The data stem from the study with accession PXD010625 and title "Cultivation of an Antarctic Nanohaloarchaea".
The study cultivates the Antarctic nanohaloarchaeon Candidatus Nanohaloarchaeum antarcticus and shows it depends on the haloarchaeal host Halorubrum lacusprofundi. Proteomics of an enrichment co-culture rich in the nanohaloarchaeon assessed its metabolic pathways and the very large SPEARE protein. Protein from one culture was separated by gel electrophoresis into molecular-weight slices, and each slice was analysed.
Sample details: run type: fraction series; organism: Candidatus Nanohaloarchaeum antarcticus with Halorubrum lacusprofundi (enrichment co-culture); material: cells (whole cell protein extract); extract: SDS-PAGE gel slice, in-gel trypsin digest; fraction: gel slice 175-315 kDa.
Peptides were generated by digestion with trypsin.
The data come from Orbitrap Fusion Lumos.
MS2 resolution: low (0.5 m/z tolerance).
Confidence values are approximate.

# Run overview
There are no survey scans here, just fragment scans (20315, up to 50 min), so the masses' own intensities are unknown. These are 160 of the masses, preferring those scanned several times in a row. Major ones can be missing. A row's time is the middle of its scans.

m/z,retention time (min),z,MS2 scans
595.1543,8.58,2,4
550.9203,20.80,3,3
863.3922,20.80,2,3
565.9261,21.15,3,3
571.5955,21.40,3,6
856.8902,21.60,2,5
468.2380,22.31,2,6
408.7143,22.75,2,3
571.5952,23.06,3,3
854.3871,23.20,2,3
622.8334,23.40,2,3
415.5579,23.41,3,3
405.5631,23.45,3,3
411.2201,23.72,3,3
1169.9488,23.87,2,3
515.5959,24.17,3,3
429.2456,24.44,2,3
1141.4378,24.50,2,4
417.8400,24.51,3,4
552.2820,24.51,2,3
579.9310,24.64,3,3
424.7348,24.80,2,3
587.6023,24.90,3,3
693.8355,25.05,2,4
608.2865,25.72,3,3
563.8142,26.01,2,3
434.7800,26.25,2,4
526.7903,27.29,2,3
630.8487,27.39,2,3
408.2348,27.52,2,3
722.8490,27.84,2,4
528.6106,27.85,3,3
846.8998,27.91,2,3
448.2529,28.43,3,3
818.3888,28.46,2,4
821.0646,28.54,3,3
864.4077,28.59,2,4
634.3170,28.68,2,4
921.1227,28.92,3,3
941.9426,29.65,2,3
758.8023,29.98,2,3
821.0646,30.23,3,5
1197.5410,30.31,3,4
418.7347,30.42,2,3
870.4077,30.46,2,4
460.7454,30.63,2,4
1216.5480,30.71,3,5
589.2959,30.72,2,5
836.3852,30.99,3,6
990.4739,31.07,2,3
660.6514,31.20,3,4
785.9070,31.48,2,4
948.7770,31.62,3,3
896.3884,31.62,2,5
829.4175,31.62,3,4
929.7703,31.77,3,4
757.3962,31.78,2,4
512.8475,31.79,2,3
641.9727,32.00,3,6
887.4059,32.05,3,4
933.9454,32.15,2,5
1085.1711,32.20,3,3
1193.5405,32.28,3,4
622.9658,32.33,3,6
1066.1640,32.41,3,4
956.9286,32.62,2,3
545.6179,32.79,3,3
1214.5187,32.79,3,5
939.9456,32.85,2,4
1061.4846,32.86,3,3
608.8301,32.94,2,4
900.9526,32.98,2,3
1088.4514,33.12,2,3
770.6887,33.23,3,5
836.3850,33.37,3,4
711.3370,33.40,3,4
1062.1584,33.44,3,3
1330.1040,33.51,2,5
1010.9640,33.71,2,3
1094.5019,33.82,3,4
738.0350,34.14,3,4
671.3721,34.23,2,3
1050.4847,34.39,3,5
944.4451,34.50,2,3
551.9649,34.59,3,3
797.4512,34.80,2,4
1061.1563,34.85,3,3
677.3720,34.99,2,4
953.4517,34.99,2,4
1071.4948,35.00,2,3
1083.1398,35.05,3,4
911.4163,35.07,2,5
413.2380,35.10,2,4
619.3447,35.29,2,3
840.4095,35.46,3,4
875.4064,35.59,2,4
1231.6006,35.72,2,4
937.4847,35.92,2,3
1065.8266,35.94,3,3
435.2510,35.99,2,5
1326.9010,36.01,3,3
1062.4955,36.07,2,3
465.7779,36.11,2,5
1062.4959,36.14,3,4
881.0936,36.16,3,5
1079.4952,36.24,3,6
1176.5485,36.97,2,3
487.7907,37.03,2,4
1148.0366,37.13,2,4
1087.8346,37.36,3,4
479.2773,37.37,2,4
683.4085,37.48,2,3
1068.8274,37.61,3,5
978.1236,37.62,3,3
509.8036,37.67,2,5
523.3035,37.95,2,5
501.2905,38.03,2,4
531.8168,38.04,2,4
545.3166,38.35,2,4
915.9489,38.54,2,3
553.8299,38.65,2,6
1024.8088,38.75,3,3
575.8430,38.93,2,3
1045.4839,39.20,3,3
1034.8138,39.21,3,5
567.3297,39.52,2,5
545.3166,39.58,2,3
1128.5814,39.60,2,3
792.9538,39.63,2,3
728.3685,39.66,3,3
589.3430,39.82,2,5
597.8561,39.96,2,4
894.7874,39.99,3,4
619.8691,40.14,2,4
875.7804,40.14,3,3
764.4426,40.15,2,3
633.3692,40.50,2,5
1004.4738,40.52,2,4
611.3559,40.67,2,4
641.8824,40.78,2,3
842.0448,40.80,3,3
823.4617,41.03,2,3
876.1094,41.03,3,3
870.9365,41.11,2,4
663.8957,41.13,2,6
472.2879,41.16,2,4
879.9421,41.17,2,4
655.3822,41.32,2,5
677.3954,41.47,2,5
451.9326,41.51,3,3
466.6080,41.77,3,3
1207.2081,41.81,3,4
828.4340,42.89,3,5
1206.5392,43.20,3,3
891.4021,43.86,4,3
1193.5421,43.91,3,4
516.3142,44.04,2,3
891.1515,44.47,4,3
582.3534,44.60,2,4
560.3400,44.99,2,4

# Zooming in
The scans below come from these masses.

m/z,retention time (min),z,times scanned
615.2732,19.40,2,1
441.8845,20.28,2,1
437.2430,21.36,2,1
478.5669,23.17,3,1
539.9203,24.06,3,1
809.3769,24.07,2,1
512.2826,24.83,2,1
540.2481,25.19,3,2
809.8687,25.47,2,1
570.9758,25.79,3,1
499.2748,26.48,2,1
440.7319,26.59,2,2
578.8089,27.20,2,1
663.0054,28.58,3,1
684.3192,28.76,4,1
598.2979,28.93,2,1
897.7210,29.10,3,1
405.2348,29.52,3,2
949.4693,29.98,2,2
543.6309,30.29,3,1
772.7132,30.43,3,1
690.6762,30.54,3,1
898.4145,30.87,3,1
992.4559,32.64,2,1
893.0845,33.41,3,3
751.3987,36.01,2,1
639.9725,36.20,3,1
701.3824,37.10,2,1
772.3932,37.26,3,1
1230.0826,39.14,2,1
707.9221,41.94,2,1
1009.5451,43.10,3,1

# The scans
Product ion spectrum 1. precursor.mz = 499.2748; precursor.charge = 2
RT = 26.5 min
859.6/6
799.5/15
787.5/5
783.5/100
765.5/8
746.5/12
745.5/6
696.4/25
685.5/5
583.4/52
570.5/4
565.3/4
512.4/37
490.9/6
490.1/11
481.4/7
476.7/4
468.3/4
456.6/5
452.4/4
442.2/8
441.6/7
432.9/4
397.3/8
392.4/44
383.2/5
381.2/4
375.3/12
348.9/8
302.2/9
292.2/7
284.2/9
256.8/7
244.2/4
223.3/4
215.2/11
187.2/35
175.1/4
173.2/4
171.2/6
Fragment annotation:
  175.1 y1 +R
  375.3 y3 +SL
  512.4 y4 +H
  256.8 y4^2+
  583.4 y5 +A
  292.2 y5^2+
  696.4 y6 +L
  348.9 y6^2+
  783.5 y7 +S
  392.4 y7^2+
  442.2 y8^2+ +V
  215.2 b2 +DV
  302.2 b3 +S
  565.3 y5-H2O
  765.5 y7-H2O
  284.2 b3-H2O
  397.3 b4-H2O
  468.3 b5-H2O
  187.2 a2
  490.1 prec-H2O^2+
Assignment: DVSLAHSLR - near certain

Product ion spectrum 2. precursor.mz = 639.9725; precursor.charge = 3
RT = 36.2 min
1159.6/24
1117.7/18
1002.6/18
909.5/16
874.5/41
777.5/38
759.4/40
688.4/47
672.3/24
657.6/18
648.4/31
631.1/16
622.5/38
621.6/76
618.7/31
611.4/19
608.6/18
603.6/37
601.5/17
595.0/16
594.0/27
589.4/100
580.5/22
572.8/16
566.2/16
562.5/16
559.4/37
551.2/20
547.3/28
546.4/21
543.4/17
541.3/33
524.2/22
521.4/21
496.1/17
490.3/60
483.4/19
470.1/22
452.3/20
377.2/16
Fragment annotation:
  377.2 y3 +SDR
  490.3 y4 +L
  589.4 y5 +V
  688.4 y6 +V
  759.4 y7 +A
  874.5 y8 +D
  1002.6 y10 +GA
  1117.7 y11 +D
  559.4 y11^2+
  672.3 b7
  1159.6 b12
  580.5 b12^2+
  470.1 b5-H2O
  541.3 b6-H2O
Assignment: EDAATAIEDGADAVVLSDR - near certain

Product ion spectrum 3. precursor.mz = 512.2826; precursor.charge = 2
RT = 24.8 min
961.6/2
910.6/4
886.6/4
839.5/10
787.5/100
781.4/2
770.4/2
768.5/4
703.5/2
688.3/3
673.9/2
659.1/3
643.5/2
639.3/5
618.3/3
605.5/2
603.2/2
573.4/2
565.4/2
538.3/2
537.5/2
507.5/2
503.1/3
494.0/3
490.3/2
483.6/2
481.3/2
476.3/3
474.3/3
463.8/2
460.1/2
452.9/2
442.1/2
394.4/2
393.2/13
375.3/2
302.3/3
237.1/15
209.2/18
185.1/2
Fragment annotation:
  375.3 y3 +SIR
  302.3 y5^2+ +VE
  787.5 y7 +PS
  886.6 y8 +V
  237.1 b2 +HV
  209.2 a2
  393.2 a4
Assignment: HVPSVESIR - toss-up

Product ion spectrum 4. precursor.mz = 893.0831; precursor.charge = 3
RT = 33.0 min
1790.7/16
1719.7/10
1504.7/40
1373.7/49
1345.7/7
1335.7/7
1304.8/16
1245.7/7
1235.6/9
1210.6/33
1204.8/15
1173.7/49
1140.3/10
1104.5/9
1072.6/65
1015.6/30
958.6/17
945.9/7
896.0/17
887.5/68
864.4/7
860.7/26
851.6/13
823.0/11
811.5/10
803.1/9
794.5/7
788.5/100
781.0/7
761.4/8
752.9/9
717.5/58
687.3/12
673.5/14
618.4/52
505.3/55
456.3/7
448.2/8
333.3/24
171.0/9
Fragment annotation:
  333.3 y3 +TGR
  448.2 y4 +D
  505.3 y5 +G
  618.4 y6 +L
  717.5 y7 +V
  788.5 y8 +A
  887.5 y9 +V
  958.6 y10 +A
  1015.6 y11 +G
  1072.6 y12 +G
  1173.7 y13 +T
  1304.8 y14 +M
  1140.3 y23^2+
  1204.8 y24^2+ +E
  171.0 b2 +AV
  456.3 b5 +VEG
  864.4 b9
  1210.6 b12 +GC[Carbamidomethyl]E
  1373.7 b13 +Y
  687.3 b13^2+
  1504.7 b14 +M
  752.9 b14^2+
  1719.7 b17 +TGG
  860.7 b17^2+
  1790.7 b18 +A
  896.0 b18^2+
  945.9 b19^2+ +V
  794.5 b15-H2O^2+
  823.0 b16-H2O^2+
  851.6 b17-H2O^2+
  1345.7 a13
  803.1 b15^2+ or y24^3+
Assignment: AVVEGVGDHGC[Carbamidomethyl]EYMTGGAVAVLGDTGR - near certain

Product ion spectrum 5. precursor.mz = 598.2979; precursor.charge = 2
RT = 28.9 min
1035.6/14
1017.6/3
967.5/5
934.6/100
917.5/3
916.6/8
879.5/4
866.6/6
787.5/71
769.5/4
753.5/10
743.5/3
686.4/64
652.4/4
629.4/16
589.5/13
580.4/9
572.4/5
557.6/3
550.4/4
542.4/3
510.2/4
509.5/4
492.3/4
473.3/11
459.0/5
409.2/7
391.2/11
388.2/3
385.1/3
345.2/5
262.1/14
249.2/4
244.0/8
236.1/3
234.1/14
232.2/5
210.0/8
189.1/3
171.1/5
Fragment annotation:
  232.2 y2 +GR
  345.2 y3 +I
  473.3 y4 +Q
  572.4 y5 +V
  629.4 y6 +G
  686.4 y7 +G
  787.5 y8 +T
  934.6 y9 +F
  1035.6 y10 +T
  262.1 b2 +C[Carbamidomethyl]T
  409.2 b3 +F
  510.2 b4 +T
  769.5 y8-H2O
  916.6 y9-H2O
  1017.6 y10-H2O
  244.0 b2-H2O
  391.2 b3-H2O
  492.3 b4-H2O
  234.1 a2
  589.5 prec-H2O^2+
Assignment: C[Carbamidomethyl]TFTGGVQIGR - near certain

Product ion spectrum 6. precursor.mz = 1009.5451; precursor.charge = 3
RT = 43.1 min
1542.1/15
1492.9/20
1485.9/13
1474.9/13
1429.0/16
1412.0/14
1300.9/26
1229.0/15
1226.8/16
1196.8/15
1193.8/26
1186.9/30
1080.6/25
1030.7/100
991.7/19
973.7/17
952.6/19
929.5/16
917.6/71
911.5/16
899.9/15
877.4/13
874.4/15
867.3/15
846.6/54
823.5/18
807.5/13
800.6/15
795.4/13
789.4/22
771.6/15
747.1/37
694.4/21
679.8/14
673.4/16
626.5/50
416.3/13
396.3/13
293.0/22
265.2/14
Fragment annotation:
  416.3 y4
  626.5 y6 +PI
  789.4 y7 +Y
  846.6 y8 +G
  917.6 y9 +A
  1030.7 y10 +L
  1186.9 y12 +GV
  1300.9 y13 +N
  1429.0 y14 +Q
  1542.1 y15 +L
  899.9 y17^2+ +EQ
  293.0 b2 +EY
  673.4 b6
  929.5 b8 +QQ
  1485.9 b13
  911.5 b8-H2O
  265.2 a2 or y5^2+
  771.6 y15^2+ or y7-H2O
Assignment: EYIPAVQQGIEEQLQNGVLAGYPILGVK - near certain

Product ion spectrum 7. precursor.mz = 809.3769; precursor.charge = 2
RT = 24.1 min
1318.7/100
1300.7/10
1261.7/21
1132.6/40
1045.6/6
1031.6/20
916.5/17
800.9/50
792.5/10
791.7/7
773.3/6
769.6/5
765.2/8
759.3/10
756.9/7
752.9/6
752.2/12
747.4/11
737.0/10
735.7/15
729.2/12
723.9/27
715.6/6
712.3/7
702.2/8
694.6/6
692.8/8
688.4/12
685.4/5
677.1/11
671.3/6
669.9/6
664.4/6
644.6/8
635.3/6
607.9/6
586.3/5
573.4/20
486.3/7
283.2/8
Fragment annotation:
  573.4 y5
  688.4 y6 +D
  916.5 y8 +DI
  1031.6 y9 +D
  1132.6 y10 +T
  1261.7 y11 +E
  1318.7 y12 +G
  723.9 y13^2+ +K
  486.3 b5
  1045.6 b10
  671.3 y6-NH3
  1300.7 y12-H2O
  283.2 b3-NH3
  685.4 b7-NH3
  800.9 prec-H2O^2+
Assignment: NGKGETDDIDNLGNR - near certain

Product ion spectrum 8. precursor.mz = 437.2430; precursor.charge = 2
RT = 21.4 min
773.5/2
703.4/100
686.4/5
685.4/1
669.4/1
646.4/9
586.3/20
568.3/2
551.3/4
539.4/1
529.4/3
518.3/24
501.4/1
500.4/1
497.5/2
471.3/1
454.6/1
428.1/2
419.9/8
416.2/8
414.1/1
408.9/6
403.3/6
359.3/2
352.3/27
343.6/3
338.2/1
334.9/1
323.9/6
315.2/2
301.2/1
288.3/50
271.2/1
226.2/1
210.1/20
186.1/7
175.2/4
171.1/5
Fragment annotation:
  175.2 y1 +R
  288.3 y2 +I
  403.3 y3 +D
  518.3 y4 +D
  646.4 y5 +K
  323.9 y5^2+
  703.4 y6 +G
  352.3 y6^2+
  408.9 y7^2+ +I
  171.1 b2 +GI
  471.3 b5 +GKD
  586.3 b6 +D
  686.4 y6-NH3
  210.1 b3-H2O
Assignment: GIGKDDIR - toss-up; GLGKDDIR - toss-up

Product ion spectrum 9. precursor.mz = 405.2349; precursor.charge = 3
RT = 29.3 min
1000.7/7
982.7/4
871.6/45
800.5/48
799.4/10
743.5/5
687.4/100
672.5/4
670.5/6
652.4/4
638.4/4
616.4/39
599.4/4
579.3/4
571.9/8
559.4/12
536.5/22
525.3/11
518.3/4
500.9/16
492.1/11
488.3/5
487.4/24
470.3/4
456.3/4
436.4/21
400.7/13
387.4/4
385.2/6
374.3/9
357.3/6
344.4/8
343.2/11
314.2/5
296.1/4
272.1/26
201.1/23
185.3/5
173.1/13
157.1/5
Fragment annotation:
  374.3 y3 +ARK
  487.4 y4 +L
  616.4 y5 +E
  687.4 y6 +A
  800.5 y7 +L
  400.7 y7^2+
  871.6 y8 +A
  436.4 y8^2+
  1000.7 y9 +E
  500.9 y9^2+
  536.5 y10^2+ +A
  571.9 y11^2+ +A
  343.2 b4
  456.3 b10^2+
  357.3 y3-NH3
  470.3 y4-NH3
  599.4 y5-NH3
  670.5 y6-NH3
  492.1 y9-H2O^2+
  525.3 b11-H2O^2+
  488.3 y4 M+1
Assignment: AAAEALAELARK - near certain

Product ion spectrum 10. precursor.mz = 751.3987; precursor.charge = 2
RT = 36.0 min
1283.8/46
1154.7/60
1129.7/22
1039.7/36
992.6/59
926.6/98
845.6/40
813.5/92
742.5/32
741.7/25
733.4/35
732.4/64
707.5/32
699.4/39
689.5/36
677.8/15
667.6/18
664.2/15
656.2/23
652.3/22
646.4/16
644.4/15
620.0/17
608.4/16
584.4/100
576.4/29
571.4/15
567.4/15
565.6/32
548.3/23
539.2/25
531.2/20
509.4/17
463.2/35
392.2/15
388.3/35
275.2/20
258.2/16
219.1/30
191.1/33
Fragment annotation:
  275.2 y2 +QK
  388.3 y3 +I
  584.4 y5 +PV
  699.4 y6 +D
  813.5 y7 +N
  926.6 y8 +L
  1039.7 y9 +L
  1154.7 y10 +D
  1283.8 y11 +E
  219.1 b2 +AF
  463.2 b4 +ED
  576.4 b5 +L
  689.5 b6 +L
  258.2 y2-NH3
  567.4 y5-NH3
  191.1 a2
  548.3 a5
  742.5 prec-H2O^2+
Assignment: AFEDLLNDPVIQK - near certain

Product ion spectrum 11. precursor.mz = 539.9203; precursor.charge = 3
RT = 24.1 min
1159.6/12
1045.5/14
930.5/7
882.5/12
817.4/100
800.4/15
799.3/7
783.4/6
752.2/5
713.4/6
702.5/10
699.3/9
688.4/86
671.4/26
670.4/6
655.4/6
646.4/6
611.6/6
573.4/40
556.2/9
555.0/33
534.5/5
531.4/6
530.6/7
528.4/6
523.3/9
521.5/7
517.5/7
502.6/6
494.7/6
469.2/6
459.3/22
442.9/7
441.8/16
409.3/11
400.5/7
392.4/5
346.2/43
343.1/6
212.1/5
Same neutral mass as scan 7, at another charge and at about the same time. Recurring here: scan 7's b10, y5 and y6.
Fragment annotation:
  346.2 y3 +GNR
  459.3 y4 +L
  573.4 y5 +N
  688.4 y6 +D
  702.5 b7
  817.4 b8 +D
  409.3 b8^2+
  930.5 b9 +I
  1045.5 b10 +D
  523.3 b10^2+
  1159.6 b11 +N
  670.4 y6-H2O
  671.4 y6-NH3
  392.4 y7-H2O^2+
  469.2 b5-NH3
  799.3 b8-H2O
  800.4 b8-NH3
  713.4 b14-H2O^2+
Assignment: NGKGETDDIDNLGNR - near certain

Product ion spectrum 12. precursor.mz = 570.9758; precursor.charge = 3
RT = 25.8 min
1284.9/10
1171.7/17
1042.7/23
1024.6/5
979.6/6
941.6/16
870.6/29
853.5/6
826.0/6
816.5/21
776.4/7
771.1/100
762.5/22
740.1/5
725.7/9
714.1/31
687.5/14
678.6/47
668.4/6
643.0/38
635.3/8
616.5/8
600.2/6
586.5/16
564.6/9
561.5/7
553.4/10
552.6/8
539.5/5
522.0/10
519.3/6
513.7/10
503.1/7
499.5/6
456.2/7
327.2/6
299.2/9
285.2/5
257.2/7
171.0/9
Fragment annotation:
  870.6 y7
  941.6 y8 +A
  1042.7 y9 +T
  522.0 y9^2+
  1171.7 y10 +E
  586.5 y10^2+
  1284.9 y11 +L
  643.0 y11^2+
  678.6 y12^2+ +A
  714.1 y13^2+ +A
  771.1 y14^2+ +N
  171.0 b2 +AV
  285.2 b3 +N
  853.5 y7-NH3
  1024.6 y9-H2O
  257.2 a3
Assignment: AVNAALETAPDRQLNK - near certain

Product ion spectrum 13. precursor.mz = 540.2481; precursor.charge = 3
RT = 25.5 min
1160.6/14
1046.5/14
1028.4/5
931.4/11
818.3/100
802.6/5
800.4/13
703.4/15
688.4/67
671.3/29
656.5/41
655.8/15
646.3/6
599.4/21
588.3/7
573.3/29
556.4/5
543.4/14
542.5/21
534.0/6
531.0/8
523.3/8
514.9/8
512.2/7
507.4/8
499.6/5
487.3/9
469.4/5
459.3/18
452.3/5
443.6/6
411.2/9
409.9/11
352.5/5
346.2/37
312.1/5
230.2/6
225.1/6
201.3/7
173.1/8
Relative to scan 11, the neutral mass is about 0.98 Da heavier. The peaks in common include that scan's y3, y4, y5 and y6.
Fragment annotation:
  346.2 y3 +GNR
  459.3 y4 +L
  230.2 y4^2+
  573.3 y5 +N
  688.4 y6 +D
  173.1 b2 +N[Deamidated]G
  487.3 b5 +KGE
  588.3 b6 +T
  703.4 b7 +D
  352.5 b7^2+
  818.3 b8 +D
  409.9 b8^2+
  931.4 b9 +I
  1046.5 b10 +D
  1160.6 b11 +N
  556.4 y5-NH3
  671.3 y6-NH3
  507.4 y9-H2O^2+
  469.4 b5-H2O
  800.4 b8-H2O
  1028.4 b10-H2O
  514.9 b10-H2O^2+
Assignment: N[Deamidated]GKGETDDIDNLGNR - near certain

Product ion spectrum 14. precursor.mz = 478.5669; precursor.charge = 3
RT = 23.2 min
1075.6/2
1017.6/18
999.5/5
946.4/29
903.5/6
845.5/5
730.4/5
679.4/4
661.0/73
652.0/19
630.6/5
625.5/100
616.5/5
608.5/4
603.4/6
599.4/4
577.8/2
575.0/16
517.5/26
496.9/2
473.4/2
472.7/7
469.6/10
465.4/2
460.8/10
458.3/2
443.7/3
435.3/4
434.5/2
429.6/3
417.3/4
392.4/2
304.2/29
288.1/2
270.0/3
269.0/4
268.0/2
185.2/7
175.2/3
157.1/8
Fragment annotation:
  175.2 y1 +R
  304.2 y2 +E
  460.8 y7^2+
  517.5 y8^2+ +I
  575.0 y9^2+ +D
  625.5 y10^2+ +T
  661.0 y11^2+ +A
  185.2 b2 +LA
  730.4 b7
  443.7 b8^2+ +R
  630.6 b11^2+ +EDE
  652.0 y11-H2O^2+
  472.7 prec-H2O^3+
Assignment: LATDISEREDER - near certain

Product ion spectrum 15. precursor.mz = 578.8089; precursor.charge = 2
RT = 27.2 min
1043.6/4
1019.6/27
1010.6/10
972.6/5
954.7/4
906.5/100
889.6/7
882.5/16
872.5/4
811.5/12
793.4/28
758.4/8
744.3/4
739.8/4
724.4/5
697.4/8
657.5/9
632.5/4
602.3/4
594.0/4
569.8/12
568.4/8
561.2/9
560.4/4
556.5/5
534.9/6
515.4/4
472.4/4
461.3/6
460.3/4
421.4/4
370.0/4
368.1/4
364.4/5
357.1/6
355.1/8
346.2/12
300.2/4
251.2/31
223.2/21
Fragment annotation:
  460.3 y4
  793.4 y7 +GFE
  906.5 y8 +L
  1019.6 y9 +L
  251.2 b2 +HL
  364.4 b3 +L
  421.4 b4 +G
  568.4 b5 +F
  697.4 b6 +E
  811.5 b7 +N
  882.5 b8 +A
  1010.6 b9 +Q
  889.6 y8-NH3
  223.2 a2
  346.2 y3 or b3-H2O
  569.8 prec-H2O^2+
Assignment: HLLGFENAQK - near certain

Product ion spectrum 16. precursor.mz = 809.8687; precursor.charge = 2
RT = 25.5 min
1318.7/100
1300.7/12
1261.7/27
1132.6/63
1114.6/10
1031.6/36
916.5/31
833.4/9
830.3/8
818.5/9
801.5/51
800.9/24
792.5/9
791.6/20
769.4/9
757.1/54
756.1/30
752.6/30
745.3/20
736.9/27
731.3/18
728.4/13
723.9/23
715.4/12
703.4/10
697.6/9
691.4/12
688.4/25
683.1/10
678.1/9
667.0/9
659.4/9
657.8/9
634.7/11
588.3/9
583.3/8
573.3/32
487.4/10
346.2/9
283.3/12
Same neutral mass as scan 13, at another charge and at about the same time. Recurring here: scan 13's b5, b6, b7, b8, y3, y5 and y6.
Fragment annotation:
  346.2 y3 +GNR
  573.3 y5 +NL
  688.4 y6 +D
  801.5 y7 +I
  916.5 y8 +D
  1031.6 y9 +D
  1132.6 y10 +T
  1261.7 y11 +E
  1318.7 y12 +G
  723.9 y13^2+ +K
  752.6 y14^2+ +G
  487.4 b5
  588.3 b6 +T
  703.4 b7 +D
  818.5 b8 +D
  1114.6 y10-H2O
  1300.7 y12-H2O
  283.3 b3-H2O
  800.9 prec-H2O^2+
Assignment: N[Deamidated]GKGETDDIDNLGNR - very likely

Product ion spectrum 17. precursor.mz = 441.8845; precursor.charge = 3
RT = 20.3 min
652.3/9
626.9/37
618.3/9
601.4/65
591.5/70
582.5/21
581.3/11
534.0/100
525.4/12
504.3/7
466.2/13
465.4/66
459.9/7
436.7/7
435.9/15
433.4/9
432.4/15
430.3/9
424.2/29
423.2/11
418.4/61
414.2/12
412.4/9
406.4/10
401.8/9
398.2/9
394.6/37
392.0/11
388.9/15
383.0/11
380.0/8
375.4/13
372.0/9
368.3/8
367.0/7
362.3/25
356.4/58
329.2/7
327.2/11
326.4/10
Fragment annotation:
  375.4 y3 +SLR
  504.3 y4 +E
  601.4 y5 +P
  465.4 y8^2+ +GRD
  534.0 y9^2+ +H
  356.4 y9^3+
  591.5 y10^2+ +D
  394.6 y10^3+
  626.9 y11^2+ +A
  418.4 y11^3+
  362.3 b7^2+
Assignment: AADHGRDPESLR - near certain

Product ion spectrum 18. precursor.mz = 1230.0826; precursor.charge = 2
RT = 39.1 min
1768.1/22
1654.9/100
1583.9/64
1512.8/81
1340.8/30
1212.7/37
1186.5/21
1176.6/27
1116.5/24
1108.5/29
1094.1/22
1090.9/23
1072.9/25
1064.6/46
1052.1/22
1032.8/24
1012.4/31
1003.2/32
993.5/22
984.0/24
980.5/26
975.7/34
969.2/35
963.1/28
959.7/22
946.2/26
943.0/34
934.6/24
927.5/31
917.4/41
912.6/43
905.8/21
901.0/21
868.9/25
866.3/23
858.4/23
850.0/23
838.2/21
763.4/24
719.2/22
Fragment annotation:
  917.4 y9
  1064.6 y10 +F
  1340.8 y12 +YL
  1512.8 y14 +GD
  1583.9 y15 +A
  1654.9 y16 +A
  1768.1 y17 +I
  858.4 b9-H2O
Assignment: TSETGDTIAAGDYLFEVTAVDGAR - very likely

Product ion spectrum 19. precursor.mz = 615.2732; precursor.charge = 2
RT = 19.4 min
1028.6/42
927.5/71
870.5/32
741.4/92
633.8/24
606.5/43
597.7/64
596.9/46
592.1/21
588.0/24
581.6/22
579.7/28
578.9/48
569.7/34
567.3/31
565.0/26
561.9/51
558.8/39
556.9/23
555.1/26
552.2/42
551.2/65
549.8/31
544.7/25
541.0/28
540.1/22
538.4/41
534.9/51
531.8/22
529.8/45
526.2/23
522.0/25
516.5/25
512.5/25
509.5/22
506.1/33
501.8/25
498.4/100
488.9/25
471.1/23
Fragment annotation:
  498.4 y4
  741.4 y7 +GGE
  870.5 y8 +E
  927.5 y9 +G
  1028.6 y10 +T
  606.5 prec-H2O^2+
Assignment: SNTGEGGEPPER - very likely

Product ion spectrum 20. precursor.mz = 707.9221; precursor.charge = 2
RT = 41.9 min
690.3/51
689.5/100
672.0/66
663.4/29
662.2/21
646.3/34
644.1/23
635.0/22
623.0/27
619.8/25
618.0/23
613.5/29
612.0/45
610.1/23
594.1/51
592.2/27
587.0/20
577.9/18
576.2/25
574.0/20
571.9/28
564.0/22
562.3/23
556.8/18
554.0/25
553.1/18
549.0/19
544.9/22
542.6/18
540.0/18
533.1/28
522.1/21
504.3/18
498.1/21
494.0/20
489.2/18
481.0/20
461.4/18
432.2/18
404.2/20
Fragment annotation: nothing assigned
Assignment: none found

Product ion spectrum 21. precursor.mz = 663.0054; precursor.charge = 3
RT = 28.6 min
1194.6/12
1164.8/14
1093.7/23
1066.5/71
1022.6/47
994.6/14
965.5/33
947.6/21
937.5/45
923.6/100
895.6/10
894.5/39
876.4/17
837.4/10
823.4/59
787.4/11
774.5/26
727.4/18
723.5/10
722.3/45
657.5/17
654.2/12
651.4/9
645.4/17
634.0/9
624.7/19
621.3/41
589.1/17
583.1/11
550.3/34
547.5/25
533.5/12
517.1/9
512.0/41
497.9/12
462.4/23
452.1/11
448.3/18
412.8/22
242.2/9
Fragment annotation:
  550.3 y5
  621.3 y6 +A
  722.3 y7 +T
  823.4 y8 +T
  894.5 y9 +A
  965.5 y10 +A
  727.4 b7
  923.6 b9 +PV
  462.4 b9^2+
  1022.6 b10 +V
  512.0 b10^2+
  1093.7 b11 +A
  547.5 b11^2+
  1164.8 b12 +A
  583.1 b12^2+
  876.4 y9-H2O
  723.5 y7 M+1
Assignment: AAELRDAPVVAATTAAC[Carbamidomethyl]GSR - near certain

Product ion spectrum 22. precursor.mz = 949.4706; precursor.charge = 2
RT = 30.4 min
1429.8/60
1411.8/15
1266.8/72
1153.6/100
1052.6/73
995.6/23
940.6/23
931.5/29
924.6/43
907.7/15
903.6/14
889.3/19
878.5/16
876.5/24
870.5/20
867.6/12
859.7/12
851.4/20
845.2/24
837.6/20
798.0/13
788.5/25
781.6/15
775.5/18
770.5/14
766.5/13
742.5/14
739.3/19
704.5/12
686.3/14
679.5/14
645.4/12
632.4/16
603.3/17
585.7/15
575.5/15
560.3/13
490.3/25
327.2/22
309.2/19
Fragment annotation: nothing assigned
Assignment: unknown

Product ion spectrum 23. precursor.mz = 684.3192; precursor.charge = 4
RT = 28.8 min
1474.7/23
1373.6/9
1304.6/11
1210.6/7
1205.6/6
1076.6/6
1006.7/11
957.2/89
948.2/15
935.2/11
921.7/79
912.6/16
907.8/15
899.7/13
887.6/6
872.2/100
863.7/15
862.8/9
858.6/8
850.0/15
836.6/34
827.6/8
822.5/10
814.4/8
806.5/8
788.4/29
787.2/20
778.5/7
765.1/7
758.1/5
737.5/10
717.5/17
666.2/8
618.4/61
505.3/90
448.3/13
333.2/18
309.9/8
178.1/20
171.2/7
Fragment annotation:
  333.2 y3 +TGR
  448.3 y4 +D
  505.3 y5 +G
  618.4 y6 +L
  309.9 y6^2+
  717.5 y7 +V
  788.4 y8 +A
  887.6 y9 +V
  827.6 y16^2+
  907.8 y17^2+ +C[Carbamidomethyl]
  822.5 y24^3+
  171.2 b2 +AV
  921.7 b10
  1210.6 b12 +C[Carbamidomethyl]E
  1373.6 b13 +Y
Assignment: AVVEGVGDHGC[Carbamidomethyl]EYM[Carbamidomethyl]TGGAVAVLGDTGR - long shot; AVVEGVGDH[Carbamidomethyl]GC[Carbamidomethyl]EYMTGGAVAVLGDTGR - long shot; AVVEGVGDHGC[Carbamidomethyl]E[Carbamidomethyl]YMTGGAVAVLGDTGR - long shot; AVVEGVGD[Carbamidomethyl]HGC[Carbamidomethyl]EYMTGGAVAVLGDTGR - long shot

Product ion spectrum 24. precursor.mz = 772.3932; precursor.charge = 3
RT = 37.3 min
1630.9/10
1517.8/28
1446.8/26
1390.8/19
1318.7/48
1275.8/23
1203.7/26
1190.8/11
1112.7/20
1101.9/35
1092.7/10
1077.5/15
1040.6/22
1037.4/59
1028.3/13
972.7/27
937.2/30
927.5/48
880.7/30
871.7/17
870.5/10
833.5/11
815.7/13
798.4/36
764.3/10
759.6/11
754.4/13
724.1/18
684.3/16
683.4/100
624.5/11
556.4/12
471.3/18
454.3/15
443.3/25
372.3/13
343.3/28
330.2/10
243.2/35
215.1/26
Fragment annotation:
  343.3 y3 +PVK
  471.3 y4 +Q
  683.4 y6 +PD
  798.4 y7 +D
  927.5 y8 +E
  1040.6 y9 +L
  1203.7 y10 +Y
  1318.7 y11 +D
  1446.8 y12 +K
  724.1 y12^2+
  1630.9 y14 +LA
  815.7 y14^2+
  880.7 y15^2+ +E
  937.2 y16^2+ +I
  972.7 y17^2+ +A
  1037.4 y18^2+ +E
  1101.9 y19^2+ +E
  243.2 b2 +IE
  372.3 b3 +E
  443.3 b4 +A
  556.4 b5 +I
  1112.7 b10
  1275.8 b11 +Y
  454.3 y4-NH3
  871.7 y15-H2O^2+
  1028.3 y18-H2O^2+
  1092.7 y19-H2O^2+
  215.1 a2
  759.6 y13^2+ or b13^2+
  1517.8 y13 or b13
  684.3 y6 M+1
Assignment: IEEAIELAKDYLEDPDQPVK - near certain

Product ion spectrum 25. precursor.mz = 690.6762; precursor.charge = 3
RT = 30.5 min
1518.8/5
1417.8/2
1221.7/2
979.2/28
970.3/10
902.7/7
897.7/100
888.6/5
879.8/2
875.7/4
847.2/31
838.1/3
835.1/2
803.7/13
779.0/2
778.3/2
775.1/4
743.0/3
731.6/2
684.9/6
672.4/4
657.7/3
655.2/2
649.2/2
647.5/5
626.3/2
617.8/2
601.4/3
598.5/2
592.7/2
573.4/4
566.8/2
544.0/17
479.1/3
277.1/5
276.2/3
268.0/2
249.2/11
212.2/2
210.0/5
Fragment annotation:
  276.2 y2 +TR
  573.4 y5 +PAE
  672.4 y6 +V
  544.0 y9^2+ +ERE
  601.4 y10^2+ +D
  657.7 y11^2+ +L
  731.6 y12^2+ +F
  775.1 y13^2+ +S
  803.7 y14^2+ +G
  847.2 y15^2+ +S
  897.7 y16^2+ +T
  979.2 y17^2+ +Y
  277.1 b2 +IY
  838.1 y15-H2O^2+
  888.6 y16-H2O^2+
  970.3 y17-H2O^2+
  626.3 b11-H2O^2+
  249.2 a2
  684.9 prec-H2O^3+
Assignment: IYTSGSFLDEREVPAETR - near certain

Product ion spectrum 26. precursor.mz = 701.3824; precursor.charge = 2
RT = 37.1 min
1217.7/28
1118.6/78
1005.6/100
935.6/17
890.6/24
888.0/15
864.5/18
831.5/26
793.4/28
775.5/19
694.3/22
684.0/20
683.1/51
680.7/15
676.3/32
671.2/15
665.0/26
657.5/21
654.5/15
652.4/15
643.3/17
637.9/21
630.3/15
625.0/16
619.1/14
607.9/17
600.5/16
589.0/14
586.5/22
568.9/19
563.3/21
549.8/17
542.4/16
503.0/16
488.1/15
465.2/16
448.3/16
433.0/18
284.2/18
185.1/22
Fragment annotation:
  448.3 y4
  563.3 y5 +D
  676.3 y6 +L
  775.5 y7 +V
  890.6 y8 +D
  1005.6 y9 +D
  1118.6 y10 +I
  1217.7 y11 +V
  185.1 b2 +LA
  284.2 b3 +V
  600.5 y11-H2O^2+
Assignment: LAVIDDVLDSSVR - near certain

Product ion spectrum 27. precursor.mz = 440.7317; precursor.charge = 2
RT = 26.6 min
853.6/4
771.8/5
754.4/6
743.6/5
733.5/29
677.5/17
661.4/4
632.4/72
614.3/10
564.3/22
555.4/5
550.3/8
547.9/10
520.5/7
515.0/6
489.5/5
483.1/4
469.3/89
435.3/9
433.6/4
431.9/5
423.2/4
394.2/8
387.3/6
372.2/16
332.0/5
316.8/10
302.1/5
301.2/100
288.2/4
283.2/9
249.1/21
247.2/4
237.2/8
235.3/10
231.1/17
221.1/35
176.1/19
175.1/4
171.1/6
Fragment annotation:
  301.2 y3 +PGK
  372.2 y4 +A
  469.3 y5 +P
  235.3 y5^2+
  632.4 y6 +Y
  316.8 y6^2+
  733.5 y7 +T
  249.1 b2 +FT
  677.5 b6
  283.2 y3-H2O
  231.1 b2-H2O
  394.2 b3-H2O
  221.1 a2
  431.9 prec-H2O^2+
Assignment: FTYPAPGK - near certain

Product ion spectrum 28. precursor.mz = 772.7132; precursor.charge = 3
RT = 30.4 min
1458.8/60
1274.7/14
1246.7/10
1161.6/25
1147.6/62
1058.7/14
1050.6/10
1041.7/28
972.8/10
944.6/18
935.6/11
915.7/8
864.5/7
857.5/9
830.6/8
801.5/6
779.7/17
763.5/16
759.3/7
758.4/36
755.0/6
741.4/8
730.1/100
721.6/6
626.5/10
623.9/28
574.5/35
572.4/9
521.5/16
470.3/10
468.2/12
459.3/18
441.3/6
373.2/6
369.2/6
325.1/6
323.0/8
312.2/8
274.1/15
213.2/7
Fragment annotation:
  470.3 y4
  626.5 y6 +GV
  763.5 y7 +H
  864.5 y8 +T
  935.6 y9 +A
  468.2 y9^2+
  1050.6 y10 +D
  1147.6 y11 +P
  574.5 y11^2+
  1246.7 y12 +V
  623.9 y12^2+
  1458.8 y14 +PD
  730.1 y14^2+
  779.7 y15^2+ +V
  972.8 y19^2+
  274.1 b3 +SGE
  373.2 b4 +V
  741.4 b8-H2O
Assignment: SGEVDGLTVPDVPDATHGVGHTR - near certain

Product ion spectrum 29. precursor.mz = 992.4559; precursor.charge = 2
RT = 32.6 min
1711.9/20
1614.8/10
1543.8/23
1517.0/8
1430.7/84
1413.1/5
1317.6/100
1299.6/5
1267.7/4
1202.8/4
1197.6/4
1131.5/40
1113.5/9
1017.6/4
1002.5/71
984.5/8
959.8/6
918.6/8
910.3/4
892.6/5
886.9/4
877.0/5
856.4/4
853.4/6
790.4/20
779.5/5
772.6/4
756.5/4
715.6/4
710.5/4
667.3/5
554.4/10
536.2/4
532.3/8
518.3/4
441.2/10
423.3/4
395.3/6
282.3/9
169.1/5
Fragment annotation:
  532.3 y5
  790.4 y7 +EE
  1002.5 y9 +PD
  1131.5 y10 +E
  1317.6 y11 +W
  1430.7 y12 +I
  1543.8 y13 +I
  772.6 y13^2+
  1614.8 y14 +A
  1711.9 y15 +P
  856.4 y15^2+
  441.2 b5
  554.4 b6 +I
  853.4 b8 +IW
  1113.5 y10-H2O
  1299.6 y11-H2O
  423.3 b5-H2O
Assignment: SGQPAIIWEPDEEGGENR - near certain

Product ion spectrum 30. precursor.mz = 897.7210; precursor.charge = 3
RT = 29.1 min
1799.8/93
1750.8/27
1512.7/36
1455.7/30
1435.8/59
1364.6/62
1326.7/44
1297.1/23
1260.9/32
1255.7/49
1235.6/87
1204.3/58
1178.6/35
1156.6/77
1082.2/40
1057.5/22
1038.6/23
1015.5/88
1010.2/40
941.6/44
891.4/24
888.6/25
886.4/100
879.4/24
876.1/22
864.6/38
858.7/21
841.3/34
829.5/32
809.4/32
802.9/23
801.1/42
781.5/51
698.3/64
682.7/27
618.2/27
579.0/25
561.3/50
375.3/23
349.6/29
Fragment annotation:
  375.3 y3 +EAR
  561.3 y5 +AD
  698.3 y6 +H
  349.6 y6^2+
  829.5 y7 +M
  886.4 y8 +G
  1015.5 y9 +E
  1178.6 y10 +Y
  1235.6 y11 +G
  618.2 y11^2+
  1364.6 y12 +E
  682.7 y12^2+
  1435.8 y13 +A
  1750.8 y16 +TDV
  876.1 y16^2+
  941.6 y17^2+ +M
  1010.2 y18^2+ +H
  1038.6 y19^2+ +G
  1082.2 y20^2+ +S
  1204.3 y22^2+ +DE
  1260.9 y23^2+ +I
  864.6 y24^3+ +A
  809.4 b8
  1156.6 b11 +MTD
  579.0 b11^2+
  1255.7 b12 +V
  1326.7 b13 +A
  1455.7 b14 +E
  1512.7 b15 +G
  891.4 prec-H2O^3+
Assignment: VAIDESGHMTDVAEGYEGMHADEAR at M+1 - near certain

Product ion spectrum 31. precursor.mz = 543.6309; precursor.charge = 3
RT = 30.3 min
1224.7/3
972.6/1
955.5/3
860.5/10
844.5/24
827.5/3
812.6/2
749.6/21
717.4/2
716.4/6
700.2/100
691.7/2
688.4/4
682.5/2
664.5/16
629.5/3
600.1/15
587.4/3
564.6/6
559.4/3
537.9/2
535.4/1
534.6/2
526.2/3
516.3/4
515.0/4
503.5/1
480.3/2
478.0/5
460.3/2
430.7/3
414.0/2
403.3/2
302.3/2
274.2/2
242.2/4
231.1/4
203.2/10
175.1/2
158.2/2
Fragment annotation:
  587.4 y5
  515.0 y9^2+
  564.6 y10^2+ +V
  600.1 y11^2+ +A
  664.5 y12^2+ +E
  749.6 y14^2+ +VA
  231.1 b2 +MV
  203.2 a2
  700.2 y13^2+ or b7
Assignment: MVAEAVVSRVPISDR - near certain

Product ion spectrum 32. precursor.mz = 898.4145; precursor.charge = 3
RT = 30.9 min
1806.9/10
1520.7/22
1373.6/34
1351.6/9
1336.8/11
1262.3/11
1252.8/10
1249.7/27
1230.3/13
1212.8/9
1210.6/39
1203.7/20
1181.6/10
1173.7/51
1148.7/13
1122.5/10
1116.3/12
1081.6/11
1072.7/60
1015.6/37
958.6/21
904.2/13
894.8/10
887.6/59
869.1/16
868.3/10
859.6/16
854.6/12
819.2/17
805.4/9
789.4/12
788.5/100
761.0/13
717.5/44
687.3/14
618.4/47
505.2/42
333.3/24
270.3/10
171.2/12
Compared with scan 4, this peptide measures about 15.99 Da heavier. Recurring here: scan 4's y6, y7, y8, y9, y10, y11, y12 and y13. Moved by the same mass, divided by the ion's charge: scan 4's b14 to 1520.7, b14^2+ to 761.0, b17^2+ to 868.3, b18 to 1806.9, b18^2+ to 904.2.
Fragment annotation:
  333.3 y3 +TGR
  505.2 y5 +GD
  618.4 y6 +L
  717.5 y7 +V
  788.5 y8 +A
  887.6 y9 +V
  958.6 y10 +A
  1015.6 y11 +G
  1072.7 y12 +G
  1173.7 y13 +T
  1212.8 y24^2+
  1262.3 y25^2+ +V
  171.2 b2 +AV
  270.3 b3 +V
  1081.6 b11
  1210.6 b12 +E
  1373.6 b13 +Y
  687.3 b13^2+
  1520.7 b14 +M[Oxidation]
  761.0 b14^2+
  868.3 b17^2+ +TGG
  1806.9 b18 +A
  904.2 b18^2+
  1203.7 y24-H2O^2+
  859.6 b17-H2O^2+
  789.4 y8 M+1
Assignment: AVVEGVGDHGC[Carbamidomethyl]EYM[Oxidation]TGGAVAVLGDTGR - near certain

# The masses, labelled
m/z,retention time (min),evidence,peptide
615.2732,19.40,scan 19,SNTGEGGEPPER
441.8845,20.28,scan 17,AADHGRDPESLR
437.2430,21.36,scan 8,GIGKDDIR (I or L uncertain)
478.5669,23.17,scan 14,LATDISEREDER
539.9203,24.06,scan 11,NGKGETDDIDNLGNR
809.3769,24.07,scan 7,NGKGETDDIDNLGNR
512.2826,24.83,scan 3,HVPSVESIR (uncertain)
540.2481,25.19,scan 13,N[Deamidated]GKGETDDIDNLGNR
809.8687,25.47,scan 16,N[Deamidated]GKGETDDIDNLGNR
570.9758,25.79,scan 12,AVNAALETAPDRQLNK
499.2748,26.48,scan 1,DVSLAHSLR
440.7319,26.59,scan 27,FTYPAPGK
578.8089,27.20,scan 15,HLLGFENAQK
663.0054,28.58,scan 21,AAELRDAPVVAATTAAC[Carbamidomethyl]GSR
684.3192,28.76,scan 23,AVVEGVGDHGC[Carbamidomethyl]EYM[Carbamidomethyl]TGGAVAVLGDTGR (only a guess)
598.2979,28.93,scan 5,C[Carbamidomethyl]TFTGGVQIGR
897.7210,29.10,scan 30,VAIDESGHMTDVAEGYEGMHADEAR at M+1
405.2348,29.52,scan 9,AAAEALAELARK
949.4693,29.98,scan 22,not assigned
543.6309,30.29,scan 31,MVAEAVVSRVPISDR
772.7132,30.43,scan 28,SGEVDGLTVPDVPDATHGVGHTR
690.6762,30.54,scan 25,IYTSGSFLDEREVPAETR
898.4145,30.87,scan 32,AVVEGVGDHGC[Carbamidomethyl]EYM[Oxidation]TGGAVAVLGDTGR
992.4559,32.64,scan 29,SGQPAIIWEPDEEGGENR
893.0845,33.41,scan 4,AVVEGVGDHGC[Carbamidomethyl]EYMTGGAVAVLGDTGR
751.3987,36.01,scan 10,AFEDLLNDPVIQK
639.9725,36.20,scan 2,EDAATAIEDGADAVVLSDR
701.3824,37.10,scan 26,LAVIDDVLDSSVR
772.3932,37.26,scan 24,IEEAIELAKDYLEDPDQPVK
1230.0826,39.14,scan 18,TSETGDTIAAGDYLFEVTAVDGAR
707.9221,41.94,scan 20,not assigned
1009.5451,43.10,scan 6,EYIPAVQQGIEEQLQNGVLAGYPILGVK